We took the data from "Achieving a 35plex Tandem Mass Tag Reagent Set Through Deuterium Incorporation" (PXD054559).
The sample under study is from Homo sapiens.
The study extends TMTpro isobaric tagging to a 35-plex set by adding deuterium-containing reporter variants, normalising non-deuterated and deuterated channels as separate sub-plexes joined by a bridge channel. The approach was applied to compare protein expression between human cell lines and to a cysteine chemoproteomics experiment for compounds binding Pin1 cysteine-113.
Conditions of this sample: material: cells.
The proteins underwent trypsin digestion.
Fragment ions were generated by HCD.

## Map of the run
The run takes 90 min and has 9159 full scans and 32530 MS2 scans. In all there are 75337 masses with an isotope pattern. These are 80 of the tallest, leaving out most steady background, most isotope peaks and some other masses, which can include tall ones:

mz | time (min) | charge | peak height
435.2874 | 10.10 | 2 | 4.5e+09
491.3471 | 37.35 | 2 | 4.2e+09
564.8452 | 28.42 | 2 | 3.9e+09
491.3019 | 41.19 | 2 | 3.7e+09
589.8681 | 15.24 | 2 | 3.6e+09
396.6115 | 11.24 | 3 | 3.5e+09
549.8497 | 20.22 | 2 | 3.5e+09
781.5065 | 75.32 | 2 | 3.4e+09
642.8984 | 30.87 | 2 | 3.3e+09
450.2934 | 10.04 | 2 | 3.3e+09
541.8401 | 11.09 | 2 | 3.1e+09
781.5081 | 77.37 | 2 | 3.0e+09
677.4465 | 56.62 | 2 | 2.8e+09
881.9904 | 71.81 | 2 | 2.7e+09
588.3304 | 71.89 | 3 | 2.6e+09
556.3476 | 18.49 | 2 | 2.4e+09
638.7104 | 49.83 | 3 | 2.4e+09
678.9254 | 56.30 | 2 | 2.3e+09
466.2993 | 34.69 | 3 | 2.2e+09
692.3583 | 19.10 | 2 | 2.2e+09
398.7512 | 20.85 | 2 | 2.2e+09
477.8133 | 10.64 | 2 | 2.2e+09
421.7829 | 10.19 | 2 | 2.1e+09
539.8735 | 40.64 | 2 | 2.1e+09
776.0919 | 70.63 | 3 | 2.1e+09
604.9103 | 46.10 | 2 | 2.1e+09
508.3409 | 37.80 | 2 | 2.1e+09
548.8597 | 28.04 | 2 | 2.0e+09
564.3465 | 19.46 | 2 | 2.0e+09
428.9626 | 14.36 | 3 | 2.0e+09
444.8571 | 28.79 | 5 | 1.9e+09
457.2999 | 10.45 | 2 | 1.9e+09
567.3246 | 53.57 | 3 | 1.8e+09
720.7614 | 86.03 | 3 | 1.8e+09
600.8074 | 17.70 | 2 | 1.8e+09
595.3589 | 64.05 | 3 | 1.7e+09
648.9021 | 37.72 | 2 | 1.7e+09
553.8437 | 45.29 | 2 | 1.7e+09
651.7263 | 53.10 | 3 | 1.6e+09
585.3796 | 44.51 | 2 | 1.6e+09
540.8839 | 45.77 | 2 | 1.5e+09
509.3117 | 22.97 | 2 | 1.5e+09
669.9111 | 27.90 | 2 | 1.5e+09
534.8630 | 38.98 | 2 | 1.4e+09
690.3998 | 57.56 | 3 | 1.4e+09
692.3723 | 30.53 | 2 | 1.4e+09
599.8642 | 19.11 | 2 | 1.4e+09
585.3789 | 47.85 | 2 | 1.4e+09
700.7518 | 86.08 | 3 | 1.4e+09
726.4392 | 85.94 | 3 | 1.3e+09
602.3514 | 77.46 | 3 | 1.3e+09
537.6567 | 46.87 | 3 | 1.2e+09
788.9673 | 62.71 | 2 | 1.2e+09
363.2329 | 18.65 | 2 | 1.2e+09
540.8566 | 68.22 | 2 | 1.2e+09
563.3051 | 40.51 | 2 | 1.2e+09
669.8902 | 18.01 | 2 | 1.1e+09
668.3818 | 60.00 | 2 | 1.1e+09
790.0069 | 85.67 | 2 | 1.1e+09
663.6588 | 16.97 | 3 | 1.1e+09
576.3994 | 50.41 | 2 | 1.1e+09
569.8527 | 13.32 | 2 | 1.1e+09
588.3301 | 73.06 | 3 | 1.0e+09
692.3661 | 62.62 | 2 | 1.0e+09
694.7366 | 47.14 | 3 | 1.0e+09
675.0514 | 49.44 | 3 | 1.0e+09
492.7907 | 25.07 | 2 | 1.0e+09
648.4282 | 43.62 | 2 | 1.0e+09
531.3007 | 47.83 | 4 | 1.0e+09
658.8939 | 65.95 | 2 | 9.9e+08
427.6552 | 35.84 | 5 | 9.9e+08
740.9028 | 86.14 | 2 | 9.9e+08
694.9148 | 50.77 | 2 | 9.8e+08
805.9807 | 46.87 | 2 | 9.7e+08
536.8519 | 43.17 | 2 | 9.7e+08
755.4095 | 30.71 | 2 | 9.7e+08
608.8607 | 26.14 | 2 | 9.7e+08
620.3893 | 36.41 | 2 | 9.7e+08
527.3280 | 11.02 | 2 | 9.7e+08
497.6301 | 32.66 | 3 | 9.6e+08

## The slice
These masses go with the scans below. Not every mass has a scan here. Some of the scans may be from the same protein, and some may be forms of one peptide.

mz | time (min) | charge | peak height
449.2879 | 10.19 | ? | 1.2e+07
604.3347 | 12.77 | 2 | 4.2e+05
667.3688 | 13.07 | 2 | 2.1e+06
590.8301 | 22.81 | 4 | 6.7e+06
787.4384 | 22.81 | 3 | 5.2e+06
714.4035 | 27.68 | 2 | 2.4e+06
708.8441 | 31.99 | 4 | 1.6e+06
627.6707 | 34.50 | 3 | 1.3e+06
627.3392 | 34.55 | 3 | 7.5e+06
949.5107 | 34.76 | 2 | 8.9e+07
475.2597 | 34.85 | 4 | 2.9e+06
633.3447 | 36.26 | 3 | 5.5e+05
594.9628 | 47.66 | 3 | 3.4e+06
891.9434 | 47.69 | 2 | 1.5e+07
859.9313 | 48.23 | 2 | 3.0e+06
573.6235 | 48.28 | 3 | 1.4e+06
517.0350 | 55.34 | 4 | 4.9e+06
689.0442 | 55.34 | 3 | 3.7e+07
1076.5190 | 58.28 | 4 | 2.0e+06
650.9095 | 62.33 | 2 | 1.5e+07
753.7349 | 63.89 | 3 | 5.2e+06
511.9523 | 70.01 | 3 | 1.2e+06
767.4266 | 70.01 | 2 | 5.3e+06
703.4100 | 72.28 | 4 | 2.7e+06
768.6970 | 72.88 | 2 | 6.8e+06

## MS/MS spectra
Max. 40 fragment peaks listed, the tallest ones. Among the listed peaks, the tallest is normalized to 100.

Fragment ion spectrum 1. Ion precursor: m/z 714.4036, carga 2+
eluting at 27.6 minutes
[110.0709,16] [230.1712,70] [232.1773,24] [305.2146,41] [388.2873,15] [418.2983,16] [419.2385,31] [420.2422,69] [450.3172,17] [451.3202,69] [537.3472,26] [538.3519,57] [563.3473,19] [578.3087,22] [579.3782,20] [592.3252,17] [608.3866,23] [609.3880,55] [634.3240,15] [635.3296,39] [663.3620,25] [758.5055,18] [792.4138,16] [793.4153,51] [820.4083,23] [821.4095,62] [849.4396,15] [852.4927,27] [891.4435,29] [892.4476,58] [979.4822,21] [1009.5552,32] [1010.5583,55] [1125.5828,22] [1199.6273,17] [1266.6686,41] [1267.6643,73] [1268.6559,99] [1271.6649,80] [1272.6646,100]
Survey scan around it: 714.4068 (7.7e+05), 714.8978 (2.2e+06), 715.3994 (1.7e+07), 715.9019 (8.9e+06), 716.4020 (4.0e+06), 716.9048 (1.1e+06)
Assignments: 451.3202 (y1 +K[+304.2071]) | 579.3782 (y2 +Q) | 592.3252 (b3 +[+304.2071]-GET) | 663.3620 (b4 +A) | 849.4396 (b5 +W) | 305.2146 (whole tag)
Peptide call: [+304.2071]-GETAWQK[+304.2071] (55%); [+304.2071]-DASGNLDK[+304.2071] (10%)
The fragments do not clearly separate these candidates.
Probably co-isolated: [+304.2071]-DGTGWASK[+304.2071]/2 at m/z 715.40, with 538.3519 (y2) | 578.3087 (b3) | 609.3880 (y3) | 635.3296 (b4) | 821.4095 (b5) | 852.4927 (y5) | 892.4476 (b6) | 979.4822 (b7) | 1010.5583 (y7)

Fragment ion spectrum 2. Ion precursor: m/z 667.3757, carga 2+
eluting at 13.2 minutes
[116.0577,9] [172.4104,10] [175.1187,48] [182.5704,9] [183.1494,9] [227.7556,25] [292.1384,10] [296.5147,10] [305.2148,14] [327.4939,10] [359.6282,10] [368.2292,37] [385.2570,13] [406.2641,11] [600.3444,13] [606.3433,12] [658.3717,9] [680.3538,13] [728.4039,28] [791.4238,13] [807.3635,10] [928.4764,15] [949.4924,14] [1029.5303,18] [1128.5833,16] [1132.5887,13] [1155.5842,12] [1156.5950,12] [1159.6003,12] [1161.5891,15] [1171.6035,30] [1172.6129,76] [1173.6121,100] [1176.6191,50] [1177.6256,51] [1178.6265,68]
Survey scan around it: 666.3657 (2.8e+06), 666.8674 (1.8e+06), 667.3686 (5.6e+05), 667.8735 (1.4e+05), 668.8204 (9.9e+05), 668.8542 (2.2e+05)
Assignments: 175.1187 (y1 +R) | 385.2570 (y3 +PI) | 600.3444 (y6 +GGT) | 728.4039 (y7 +Q) | 928.4764 (y9 +AE) | 406.2641 (b1 +[+304.2071]-T) | 606.3433 (b3 +AE) | 791.4238 (b5 +QG) | 949.4924 (b7 +GT) | 368.2292 (y3-NH3) | 1029.5303 (b8-NH3) | 658.3717 (parent-H2O++) | 305.2148 (whole tag)
Peptide call: [+304.2071]-TAEQGGTPIR (99%)

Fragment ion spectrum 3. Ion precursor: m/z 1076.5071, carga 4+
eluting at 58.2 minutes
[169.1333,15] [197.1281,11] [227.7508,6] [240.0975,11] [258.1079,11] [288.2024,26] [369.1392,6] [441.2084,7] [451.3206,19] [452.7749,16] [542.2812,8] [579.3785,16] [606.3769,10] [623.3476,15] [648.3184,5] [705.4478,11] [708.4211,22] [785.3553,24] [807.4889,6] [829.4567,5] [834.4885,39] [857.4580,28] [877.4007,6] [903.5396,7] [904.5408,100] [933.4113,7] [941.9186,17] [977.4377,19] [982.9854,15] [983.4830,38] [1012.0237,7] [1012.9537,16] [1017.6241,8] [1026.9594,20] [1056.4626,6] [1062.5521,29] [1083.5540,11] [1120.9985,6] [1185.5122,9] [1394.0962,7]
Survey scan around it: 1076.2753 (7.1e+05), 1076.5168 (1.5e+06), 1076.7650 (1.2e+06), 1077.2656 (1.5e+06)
Assignments: 451.3206 (y1 +K[+304.2071]) | 579.3785 (y2 +Q) | 708.4211 (y3 +E) | 807.4889 (y4 +V) | 904.5408 (y5 +P) | 452.7749 (y5++) | 1017.6241 (y6 +I) | 623.3476 (b3 +[+304.2071]-NGF) | 857.4580 (b5 +PH) | 1083.5540 (b7 +PE) | 542.2812 (b7++) | 648.3184 (b9++ +PD) | 785.3553 (b11++ +C[+57.0215]N) | 877.4007 (b13++ +PS) | 941.9186 (b14++ +E) | 977.4377 (b15++ +A) | 1012.9537 (b16++ +A) | 1056.4626 (b17++ +S) | 1120.9985 (b18++ +E) | 1185.5122 (b19++ +E) | 1394.0962 (b23++) | 933.4113 (b14-NH3++) | 169.1333 (int(PV-CO)) | 197.1281 (int(PV)) | 240.0975 (int(EQ-H2O)) | 258.1079 (int(EQ))
Peptide call: [+304.2071]-NGFPHPEPDC[+57.0215]NPSEAASEESNSEIEQEIPVEQK[+304.2071] (99%)

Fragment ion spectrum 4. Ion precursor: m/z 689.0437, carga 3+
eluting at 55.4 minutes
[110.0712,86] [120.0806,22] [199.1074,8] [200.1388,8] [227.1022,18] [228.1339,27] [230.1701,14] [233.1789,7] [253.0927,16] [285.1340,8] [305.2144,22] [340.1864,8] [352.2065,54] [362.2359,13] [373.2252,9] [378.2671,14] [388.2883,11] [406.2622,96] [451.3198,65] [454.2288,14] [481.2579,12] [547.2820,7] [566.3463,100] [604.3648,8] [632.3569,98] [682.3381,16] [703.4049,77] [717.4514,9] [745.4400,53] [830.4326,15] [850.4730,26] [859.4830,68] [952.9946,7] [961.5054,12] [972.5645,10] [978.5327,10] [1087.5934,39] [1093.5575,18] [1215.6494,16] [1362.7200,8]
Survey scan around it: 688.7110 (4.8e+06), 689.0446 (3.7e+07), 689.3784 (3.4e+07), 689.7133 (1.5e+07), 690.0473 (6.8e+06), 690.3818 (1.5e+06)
Assignments: 451.3198 (y1 +K[+304.2071]) | 566.3463 (y2 +D) | 703.4049 (y3 +H) | 352.2065 (y3++) | 850.4730 (y4 +F) | 978.5327 (y5 +Q) | 1093.5575 (y6 +D) | 547.2820 (y6++) | 830.4326 (y11++) | 406.2622 (b1 +[+304.2071]-T) | 632.3569 (b3 +PE) | 745.4400 (b4 +L) | 859.4830 (b5 +N) | 972.5645 (b6 +L) | 1087.5934 (b7 +D) | 1215.6494 (b8 +Q) | 1362.7200 (b9 +F) | 961.5054 (y5-NH3) | 481.2579 (y5-NH3++) | 378.2671 (a1) | 604.3648 (a3) | 199.1074 (int(PE-CO)) | 200.1388 (int(LN-CO)) | 227.1022 (int(PE)) | 228.1339 (int(LN)) | 253.0927 (int(HD)) | 285.1340 (int(FH)) | 340.1864 (int(PEL)) | 454.2288 (int(PELN)) | 682.3381 (int(PELNLD)) | 110.0712 (immonium H) | 120.0806 (immonium F) | 305.2144 (whole tag)
Peptide call: [+304.2071]-TPELNLDQFHDK[+304.2071] (99%)

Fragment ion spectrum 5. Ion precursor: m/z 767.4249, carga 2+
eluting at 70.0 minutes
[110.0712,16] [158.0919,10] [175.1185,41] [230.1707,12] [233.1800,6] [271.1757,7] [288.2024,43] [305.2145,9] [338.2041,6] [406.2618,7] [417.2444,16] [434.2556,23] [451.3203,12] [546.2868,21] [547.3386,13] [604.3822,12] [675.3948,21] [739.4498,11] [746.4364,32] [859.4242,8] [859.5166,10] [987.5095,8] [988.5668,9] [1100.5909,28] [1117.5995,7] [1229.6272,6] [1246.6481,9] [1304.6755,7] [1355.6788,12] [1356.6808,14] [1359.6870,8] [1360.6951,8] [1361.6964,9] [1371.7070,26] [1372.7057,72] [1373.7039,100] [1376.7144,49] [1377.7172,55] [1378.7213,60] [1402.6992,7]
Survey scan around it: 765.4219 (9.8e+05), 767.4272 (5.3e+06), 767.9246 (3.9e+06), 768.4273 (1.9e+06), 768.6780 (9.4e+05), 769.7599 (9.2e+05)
Assignments: 175.1185 (y1 +R) | 288.2024 (y2 +L) | 417.2444 (y3 +E) | 546.2868 (y4 +E) | 987.5095 (y8) | 1100.5909 (y9 +L) | 434.2556 (b1 +[+304.2071]-E) | 547.3386 (b2 +L) | 675.3948 (b3 +Q) | 746.4364 (b4 +A) | 859.5166 (b5 +L) | 988.5668 (b6 +E) | 1117.5995 (b7 +E) | 1246.6481 (b8 +E) | 158.0919 (y1-NH3) | 271.1757 (y2-NH3) | 1229.6272 (b8-NH3) | 406.2618 (a1) | 305.2145 (whole tag)
Peptide call: [+304.2071]-ELQALEEELR (99%)

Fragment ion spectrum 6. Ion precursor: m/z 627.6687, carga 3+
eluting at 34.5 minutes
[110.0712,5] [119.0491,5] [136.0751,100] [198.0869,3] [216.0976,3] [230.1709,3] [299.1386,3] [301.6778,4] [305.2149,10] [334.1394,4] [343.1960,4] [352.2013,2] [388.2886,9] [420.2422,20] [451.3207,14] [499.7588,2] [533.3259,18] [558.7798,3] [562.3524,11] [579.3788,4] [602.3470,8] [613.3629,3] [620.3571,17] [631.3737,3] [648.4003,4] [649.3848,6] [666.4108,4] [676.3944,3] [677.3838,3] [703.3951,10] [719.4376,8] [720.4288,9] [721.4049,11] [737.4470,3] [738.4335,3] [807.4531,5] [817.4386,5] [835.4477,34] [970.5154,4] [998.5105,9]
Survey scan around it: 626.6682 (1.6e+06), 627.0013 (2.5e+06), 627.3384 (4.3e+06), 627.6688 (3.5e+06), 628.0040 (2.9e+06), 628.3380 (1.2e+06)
Assignments: no assignments
Peptide call: unassigned

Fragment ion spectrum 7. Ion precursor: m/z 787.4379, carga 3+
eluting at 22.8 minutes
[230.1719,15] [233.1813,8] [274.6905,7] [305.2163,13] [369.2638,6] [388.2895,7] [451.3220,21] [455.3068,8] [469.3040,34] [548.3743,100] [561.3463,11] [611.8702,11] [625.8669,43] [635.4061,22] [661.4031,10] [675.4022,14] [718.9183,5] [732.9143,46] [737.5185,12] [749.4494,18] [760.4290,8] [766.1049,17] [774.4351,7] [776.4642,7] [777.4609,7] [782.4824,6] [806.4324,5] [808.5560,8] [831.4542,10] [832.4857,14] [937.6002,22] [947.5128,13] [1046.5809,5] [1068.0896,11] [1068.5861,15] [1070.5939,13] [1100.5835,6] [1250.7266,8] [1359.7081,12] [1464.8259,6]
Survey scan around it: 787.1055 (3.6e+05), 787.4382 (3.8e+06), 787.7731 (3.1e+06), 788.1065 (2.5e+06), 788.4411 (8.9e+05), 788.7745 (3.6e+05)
Assignments: 451.3220 (y1 +K[+304.2071]) | 548.3743 (y2 +P) | 274.6905 (y2++) | 635.4061 (y3 +S) | 749.4494 (y4 +N) | 737.5185 (b1 +[+304.2071]-K[+304.2071]) | 369.2638 (b1++) | 808.5560 (b2 +A) | 937.6002 (b3 +E) | 469.3040 (b3++) | 561.3463 (b5++ +PS) | 1250.7266 (b6 +E) | 625.8669 (b6++) | 675.4022 (b7++ +V) | 1464.8259 (b8 +D) | 732.9143 (b8++) | 806.4324 (b9++ +M[+15.9949]) | 832.4857 (y5-CH4SO) | 947.5128 (y6-CH4SO) | 1046.5809 (y7-CH4SO) | 1359.7081 (y10-CH4SO) | 766.1049 (parent-CH4SO+++) | 305.2163 (whole tag)
Peptide call: [+304.2071]-K[+304.2071]AEPSEVDM[+15.9949]NSPK[+304.2071] (99%)

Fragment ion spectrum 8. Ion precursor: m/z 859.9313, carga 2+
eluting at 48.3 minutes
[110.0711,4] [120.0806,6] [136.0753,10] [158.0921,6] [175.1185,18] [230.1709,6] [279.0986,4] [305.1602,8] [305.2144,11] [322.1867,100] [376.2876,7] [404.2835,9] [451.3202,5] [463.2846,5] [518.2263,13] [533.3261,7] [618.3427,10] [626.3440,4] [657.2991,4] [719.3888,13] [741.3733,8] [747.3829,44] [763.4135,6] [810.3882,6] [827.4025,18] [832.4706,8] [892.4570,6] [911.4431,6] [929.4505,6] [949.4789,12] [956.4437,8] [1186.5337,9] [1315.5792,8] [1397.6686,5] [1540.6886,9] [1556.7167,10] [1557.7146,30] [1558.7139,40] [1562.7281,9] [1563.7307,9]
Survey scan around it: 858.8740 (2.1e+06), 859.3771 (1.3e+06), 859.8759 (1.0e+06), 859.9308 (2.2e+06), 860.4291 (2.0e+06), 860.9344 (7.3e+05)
Assignments: 175.1185 (y1 +R) | 322.1867 (y2 +F) | 657.2991 (y5 +GYD) | 827.4025 (y7 +GI) | 956.4437 (y8 +E) | 1186.5337 (y10 +TE) | 1315.5792 (y11 +E) | 404.2835 (b1 +[+304.2071]-V) | 533.3261 (b2 +E) | 763.4135 (b4 +TE) | 892.4570 (b5 +E) | 949.4789 (b6 +G) | 1397.6686 (b10) | 158.0921 (y1-NH3) | 305.1602 (y2-NH3) | 376.2876 (a1) | 279.0986 (int(YD)) | 120.0806 (immonium F) | 136.0753 (immonium Y) | 305.2144 (whole tag)
Peptide call: [+304.2071]-VETEEGIGYDFR (99%)

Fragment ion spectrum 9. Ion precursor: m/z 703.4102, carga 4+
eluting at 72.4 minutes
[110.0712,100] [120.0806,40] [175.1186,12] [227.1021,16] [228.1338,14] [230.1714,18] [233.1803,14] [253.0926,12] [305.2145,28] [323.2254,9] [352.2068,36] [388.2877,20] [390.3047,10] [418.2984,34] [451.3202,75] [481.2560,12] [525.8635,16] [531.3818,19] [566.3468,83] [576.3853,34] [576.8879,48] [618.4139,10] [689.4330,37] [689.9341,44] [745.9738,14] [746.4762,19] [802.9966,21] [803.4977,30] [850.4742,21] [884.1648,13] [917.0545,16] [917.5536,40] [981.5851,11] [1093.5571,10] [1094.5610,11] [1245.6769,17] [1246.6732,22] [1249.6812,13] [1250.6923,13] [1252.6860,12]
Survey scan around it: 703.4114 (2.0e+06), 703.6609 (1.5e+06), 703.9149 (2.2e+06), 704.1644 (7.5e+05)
Against scan 4, this peptide measures about 745.50 Da heavier. The peaks in common include that scan's y1, y2, y3++, y4 and y6.
Assignments: 451.3202 (y1 +K[+304.2071]) | 566.3468 (y2 +D) | 352.2068 (y3++ +H) | 850.4742 (y4 +F) | 1093.5571 (y6 +DQ) | 418.2984 (b1 +[+304.2071]-L) | 531.3818 (b2 +L) | 618.4139 (b3 +S) | 525.8635 (b4++ +K[+304.2071]) | 576.3853 (b5++ +T) | 689.4330 (b7++ +PE) | 745.9738 (b8++ +L) | 802.9966 (b9++ +N) | 917.0545 (b11++ +LD) | 481.2560 (y5-NH3++) | 390.3047 (a1) | 227.1021 (int(PE)) | 228.1338 (int(LN)) | 253.0926 (int(HD)) | 110.0712 (immonium H) | 120.0806 (immonium F) | 305.2145 (whole tag) | 576.8879 (b5++ 13C) | 689.9341 (b7++ 13C) | 746.4762 (b8++ 13C) | 803.4977 (b9++ 13C) | 1094.5610 (y6 13C)
Peptide call: [+304.2071]-LLSK[+304.2071]TPELNLDQFHDK[+304.2071] (99%)

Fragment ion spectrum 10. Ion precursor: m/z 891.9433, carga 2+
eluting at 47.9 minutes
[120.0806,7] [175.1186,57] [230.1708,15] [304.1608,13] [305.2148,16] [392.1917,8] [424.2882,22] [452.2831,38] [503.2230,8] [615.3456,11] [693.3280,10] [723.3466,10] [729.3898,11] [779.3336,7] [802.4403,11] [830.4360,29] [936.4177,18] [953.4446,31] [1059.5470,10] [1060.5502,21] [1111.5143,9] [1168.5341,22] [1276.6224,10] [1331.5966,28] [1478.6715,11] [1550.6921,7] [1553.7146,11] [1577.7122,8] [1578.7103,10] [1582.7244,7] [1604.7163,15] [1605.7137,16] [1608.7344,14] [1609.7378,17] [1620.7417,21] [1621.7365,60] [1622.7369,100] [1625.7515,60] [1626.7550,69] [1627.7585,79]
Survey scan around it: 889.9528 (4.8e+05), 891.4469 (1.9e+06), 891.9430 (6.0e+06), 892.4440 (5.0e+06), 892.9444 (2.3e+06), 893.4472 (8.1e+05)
Assignments: 175.1186 (y1 +R) | 304.1608 (y2 +E) | 693.3280 (y6) | 953.4446 (y8 +PY) | 1111.5143 (y10 +GT) | 1168.5341 (y11 +G) | 1331.5966 (y12 +Y) | 452.2831 (b1 +[+304.2071]-F) | 615.3456 (b2 +Y) | 729.3898 (b4 +GG) | 830.4360 (b5 +T) | 936.4177 (y8-NH3) | 424.2882 (a1) | 802.4403 (a5) | 503.2230 (int(PYGGQ)) | 120.0806 (immonium F) | 305.2148 (whole tag)
Peptide call: [+304.2071]-FYGGTPYGGQFER (99%)

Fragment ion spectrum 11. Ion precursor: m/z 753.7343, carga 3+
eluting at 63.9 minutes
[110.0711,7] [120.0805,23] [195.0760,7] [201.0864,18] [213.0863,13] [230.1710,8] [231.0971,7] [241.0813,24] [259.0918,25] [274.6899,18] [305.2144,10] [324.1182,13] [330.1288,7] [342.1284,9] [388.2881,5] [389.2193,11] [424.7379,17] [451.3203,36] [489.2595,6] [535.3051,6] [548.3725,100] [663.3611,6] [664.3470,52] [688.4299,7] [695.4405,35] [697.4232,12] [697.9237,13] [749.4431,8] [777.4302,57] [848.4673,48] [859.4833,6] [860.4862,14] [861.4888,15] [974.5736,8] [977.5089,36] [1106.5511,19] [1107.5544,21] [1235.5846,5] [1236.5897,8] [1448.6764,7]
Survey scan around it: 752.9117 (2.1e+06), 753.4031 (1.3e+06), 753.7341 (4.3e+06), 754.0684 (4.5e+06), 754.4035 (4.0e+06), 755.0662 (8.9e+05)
Assignments: 451.3203 (y1 +K[+304.2071]) | 548.3725 (y2 +P) | 274.6899 (y2++) | 695.4405 (y3 +F) | 535.3051 (b2 +[+304.2071]-TE) | 664.3470 (b3 +E) | 777.4302 (b4 +I) | 848.4673 (b5 +A) | 977.5089 (b6 +E) | 1106.5511 (b7 +E) | 1235.5846 (b8 +E) | 201.0864 (int(AE)) | 213.0863 (int(ET-H2O)) | 231.0971 (int(ET)) | 241.0813 (int(EE-H2O)) | 259.0918 (int(EE)) | 330.1288 (int(AEE)) | 120.0805 (immonium F) | 305.2144 (whole tag) | 1107.5544 (b7 13C) | 1236.5897 (b8 13C)
Peptide call: [+304.2071]-TEEIAEEEETVFPK[+304.2071] (99%)

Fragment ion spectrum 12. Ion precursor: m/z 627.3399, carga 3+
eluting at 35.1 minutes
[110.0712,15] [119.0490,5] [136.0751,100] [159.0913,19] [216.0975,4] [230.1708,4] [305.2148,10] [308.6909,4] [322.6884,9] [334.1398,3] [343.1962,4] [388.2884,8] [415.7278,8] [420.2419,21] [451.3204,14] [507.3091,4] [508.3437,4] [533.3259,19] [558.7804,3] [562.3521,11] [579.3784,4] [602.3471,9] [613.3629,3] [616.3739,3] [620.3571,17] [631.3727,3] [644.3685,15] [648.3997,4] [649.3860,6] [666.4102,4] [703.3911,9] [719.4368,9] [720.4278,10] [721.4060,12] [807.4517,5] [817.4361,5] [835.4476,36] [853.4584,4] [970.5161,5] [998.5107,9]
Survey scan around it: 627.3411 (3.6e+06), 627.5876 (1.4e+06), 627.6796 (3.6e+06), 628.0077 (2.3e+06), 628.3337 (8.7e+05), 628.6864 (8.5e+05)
Assignments: 451.3204 (y1 +K[+304.2071]) | 579.3784 (y2 +Q) | 648.3997 (y3 +S[-18.0106]) | 719.4368 (y4 +A) | 420.2419 (b1 +[+304.2071]-D) | 533.3259 (b2 +I) | 620.3571 (b3 +S) | 721.4060 (b4 +T) | 835.4476 (b5 +N) | 998.5107 (b6 +Y) | 562.3521 (y2-NH3) | 631.3727 (y3-NH3) | 602.3471 (b3-H2O) | 703.3911 (b4-H2O) | 817.4361 (b5-H2O) | 807.4517 (a5) | 970.5161 (a6) | 216.0975 (int(TN)) | 136.0751 (immonium Y) | 305.2148 (whole tag)
Peptide call: [+304.2071]-DISTNYYAS[-18.0106]QK[+304.2071] (85%)

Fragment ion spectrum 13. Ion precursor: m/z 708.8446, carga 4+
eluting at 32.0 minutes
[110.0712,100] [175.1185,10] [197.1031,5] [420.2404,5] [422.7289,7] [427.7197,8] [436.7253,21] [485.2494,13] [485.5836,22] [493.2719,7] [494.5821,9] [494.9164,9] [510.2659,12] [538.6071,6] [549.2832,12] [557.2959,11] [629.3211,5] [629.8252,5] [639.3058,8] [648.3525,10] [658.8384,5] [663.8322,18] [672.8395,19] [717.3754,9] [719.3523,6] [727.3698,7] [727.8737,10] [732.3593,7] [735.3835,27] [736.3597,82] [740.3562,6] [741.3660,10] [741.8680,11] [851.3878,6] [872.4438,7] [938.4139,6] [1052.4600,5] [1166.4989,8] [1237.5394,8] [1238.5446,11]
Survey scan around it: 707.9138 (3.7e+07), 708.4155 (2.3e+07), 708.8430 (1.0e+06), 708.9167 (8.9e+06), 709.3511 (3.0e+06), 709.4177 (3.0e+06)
Assignments: no assignments
Peptide call: unidentified

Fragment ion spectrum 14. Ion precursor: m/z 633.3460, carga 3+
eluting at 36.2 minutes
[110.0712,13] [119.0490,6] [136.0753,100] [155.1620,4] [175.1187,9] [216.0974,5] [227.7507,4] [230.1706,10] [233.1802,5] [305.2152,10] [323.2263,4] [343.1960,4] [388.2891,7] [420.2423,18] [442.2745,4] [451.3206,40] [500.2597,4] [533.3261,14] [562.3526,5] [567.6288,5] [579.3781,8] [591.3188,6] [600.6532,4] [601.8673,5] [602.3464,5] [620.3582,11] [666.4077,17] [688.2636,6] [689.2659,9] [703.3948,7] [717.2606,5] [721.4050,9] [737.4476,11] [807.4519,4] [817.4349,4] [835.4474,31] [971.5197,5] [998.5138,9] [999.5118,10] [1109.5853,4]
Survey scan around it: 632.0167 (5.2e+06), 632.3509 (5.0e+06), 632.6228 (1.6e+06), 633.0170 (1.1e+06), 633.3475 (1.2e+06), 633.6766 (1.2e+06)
Relative to scan 12, the neutral mass is about 18.02 Da heavier. Recurring here: scan 12's b1, b2, b3, b4, b5, b6, y1 and y2. Moved by the same mass: scan 12's y3 to 666.4077, y4 to 737.4476.
Assignments: 451.3206 (y1 +K[+304.2071]) | 579.3781 (y2 +Q) | 666.4077 (y3 +S) | 737.4476 (y4 +A) | 420.2423 (b1 +[+304.2071]-D) | 533.3261 (b2 +I) | 620.3582 (b3 +S) | 721.4050 (b4 +T) | 835.4474 (b5 +N) | 998.5138 (b6 +Y) | 562.3526 (y2-NH3) | 602.3464 (b3-H2O) | 703.3948 (b4-H2O) | 817.4349 (b5-H2O) | 807.4519 (a5) | 216.0974 (int(TN)) | 136.0753 (immonium Y) | 305.2152 (whole tag) | 999.5118 (b6 13C)
Peptide call: [+304.2071]-DISTNYYASQK[+304.2071] (99%)

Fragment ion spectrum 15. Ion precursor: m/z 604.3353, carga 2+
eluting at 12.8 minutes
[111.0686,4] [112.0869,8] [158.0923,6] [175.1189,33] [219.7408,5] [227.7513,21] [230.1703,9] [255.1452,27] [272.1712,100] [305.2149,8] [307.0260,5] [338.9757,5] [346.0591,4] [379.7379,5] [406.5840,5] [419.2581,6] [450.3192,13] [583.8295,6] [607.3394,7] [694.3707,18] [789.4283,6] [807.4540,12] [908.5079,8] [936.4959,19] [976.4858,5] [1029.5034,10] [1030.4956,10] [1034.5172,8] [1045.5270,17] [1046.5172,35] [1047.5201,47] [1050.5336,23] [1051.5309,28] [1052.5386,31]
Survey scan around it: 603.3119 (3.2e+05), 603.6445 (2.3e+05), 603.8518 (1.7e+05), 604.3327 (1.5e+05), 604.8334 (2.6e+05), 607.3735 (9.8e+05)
Assignments: 175.1189 (y1 +R) | 272.1712 (y2 +P) | 419.2581 (b1 +[+304.2071]-N) | 607.3394 (b3 +ST) | 694.3707 (b4 +S) | 807.4540 (b5 +I) | 936.4959 (b6 +E) | 158.0923 (y1-NH3) | 255.1452 (y2-NH3) | 908.5079 (a6) | 112.0869 (immonium R-NH3) | 305.2149 (whole tag)
Peptide call: [+304.2071]-NSTSIEPR (99%)

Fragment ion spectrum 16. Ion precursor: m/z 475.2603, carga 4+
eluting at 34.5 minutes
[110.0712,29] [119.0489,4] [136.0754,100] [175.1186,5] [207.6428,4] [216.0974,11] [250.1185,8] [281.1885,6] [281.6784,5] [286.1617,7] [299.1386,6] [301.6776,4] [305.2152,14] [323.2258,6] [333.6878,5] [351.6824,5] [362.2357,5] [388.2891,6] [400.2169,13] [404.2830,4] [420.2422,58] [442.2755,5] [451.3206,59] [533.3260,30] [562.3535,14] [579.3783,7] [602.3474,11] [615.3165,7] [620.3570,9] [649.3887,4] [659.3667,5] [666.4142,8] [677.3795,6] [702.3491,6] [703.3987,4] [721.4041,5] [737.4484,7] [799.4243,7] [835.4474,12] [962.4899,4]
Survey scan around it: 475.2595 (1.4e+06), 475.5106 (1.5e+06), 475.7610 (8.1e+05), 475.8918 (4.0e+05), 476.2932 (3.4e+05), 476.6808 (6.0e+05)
The same neutral mass as scan 14, in a different charge state, but 2 min earlier. The peaks in common include scan 14's b2, b3, b4, b5, y1, y2, y3 and y4.
Assignments: 451.3206 (y1 +K[+304.2071]) | 579.3783 (y2 +Q) | 666.4142 (y3 +S) | 737.4484 (y4 +A) | 420.2422 (b1 +[+304.2071]-D) | 533.3260 (b2 +I) | 620.3570 (b3 +S) | 721.4041 (b4 +T) | 835.4474 (b5 +N) | 562.3535 (y2-NH3) | 281.6784 (y2-NH3++) | 649.3887 (y3-NH3) | 602.3474 (b3-H2O) | 703.3987 (b4-H2O) | 216.0974 (int(TN)) | 136.0754 (immonium Y) | 305.2152 (whole tag)
Peptide call: [+304.2071]-DISTNYYASQK[+304.2071] (99%)

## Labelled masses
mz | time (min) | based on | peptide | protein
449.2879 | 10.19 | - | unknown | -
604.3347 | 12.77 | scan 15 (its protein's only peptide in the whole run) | [+304.2071]-NSTSIEPR | MAP4K4 (rests on one peptide)
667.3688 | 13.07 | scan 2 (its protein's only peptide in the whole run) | [+304.2071]-TAEQGGTPIR | VPS13D (rests on one peptide)
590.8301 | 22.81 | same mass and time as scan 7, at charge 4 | [+304.2071]-K[+304.2071]AEPSEVDM[+15.9949]NSPK[+304.2071] | DDX21
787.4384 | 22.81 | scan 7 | [+304.2071]-K[+304.2071]AEPSEVDM[+15.9949]NSPK[+304.2071] | DDX21
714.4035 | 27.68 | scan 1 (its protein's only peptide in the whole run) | [+304.2071]-GETAWQK[+304.2071] (uncertain) | TOP1MT, if the peptide is right (rests on one peptide)
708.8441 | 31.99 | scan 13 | unknown | -
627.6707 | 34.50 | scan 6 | unknown | -
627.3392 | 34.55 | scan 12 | [+304.2071]-DISTNYYAS[-18.0106]QK[+304.2071] | HSP90B1
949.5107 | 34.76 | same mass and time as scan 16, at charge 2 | [+304.2071]-DISTNYYASQK[+304.2071] | HSP90B1
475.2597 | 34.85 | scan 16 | [+304.2071]-DISTNYYASQK[+304.2071] | HSP90B1
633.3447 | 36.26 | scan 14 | [+304.2071]-DISTNYYASQK[+304.2071] | HSP90B1
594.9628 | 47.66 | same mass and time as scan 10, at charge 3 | [+304.2071]-FYGGTPYGGQFER | DDX21
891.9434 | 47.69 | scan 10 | [+304.2071]-FYGGTPYGGQFER | DDX21
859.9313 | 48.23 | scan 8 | [+304.2071]-VETEEGIGYDFR | NBEAL2
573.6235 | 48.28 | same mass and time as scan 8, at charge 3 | [+304.2071]-VETEEGIGYDFR | NBEAL2
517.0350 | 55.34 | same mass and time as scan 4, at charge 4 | [+304.2071]-TPELNLDQFHDK[+304.2071] | CANX
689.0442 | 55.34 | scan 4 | [+304.2071]-TPELNLDQFHDK[+304.2071] | CANX
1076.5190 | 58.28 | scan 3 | [+304.2071]-NGFPHPEPDC[+57.0215]NPSEAASEESNSEIEQEIPVEQK[+304.2071] | DDX21
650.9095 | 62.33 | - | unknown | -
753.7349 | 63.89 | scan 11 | [+304.2071]-TEEIAEEEETVFPK[+304.2071] | DDX21
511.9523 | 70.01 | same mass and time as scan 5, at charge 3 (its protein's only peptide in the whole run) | [+304.2071]-ELQALEEELR | TEDC1 (rests on one peptide)
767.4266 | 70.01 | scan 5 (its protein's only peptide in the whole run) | [+304.2071]-ELQALEEELR | TEDC1 (rests on one peptide)
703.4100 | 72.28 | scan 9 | [+304.2071]-LLSK[+304.2071]TPELNLDQFHDK[+304.2071] | CANX
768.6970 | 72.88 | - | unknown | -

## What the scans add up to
- Scans 3, 7, 10 and 11: 4 peptides of Nucleolar RNA helicase 2 (DDX21, Q9NR30). These scans cover residues 41-54, 61-73, 152-184 and 292-304 of its 783 residues.
- Scans 4 and 9: 2 peptides of Calnexin (CANX, P27824). These scans cover residues 167-182 of its 592 residues.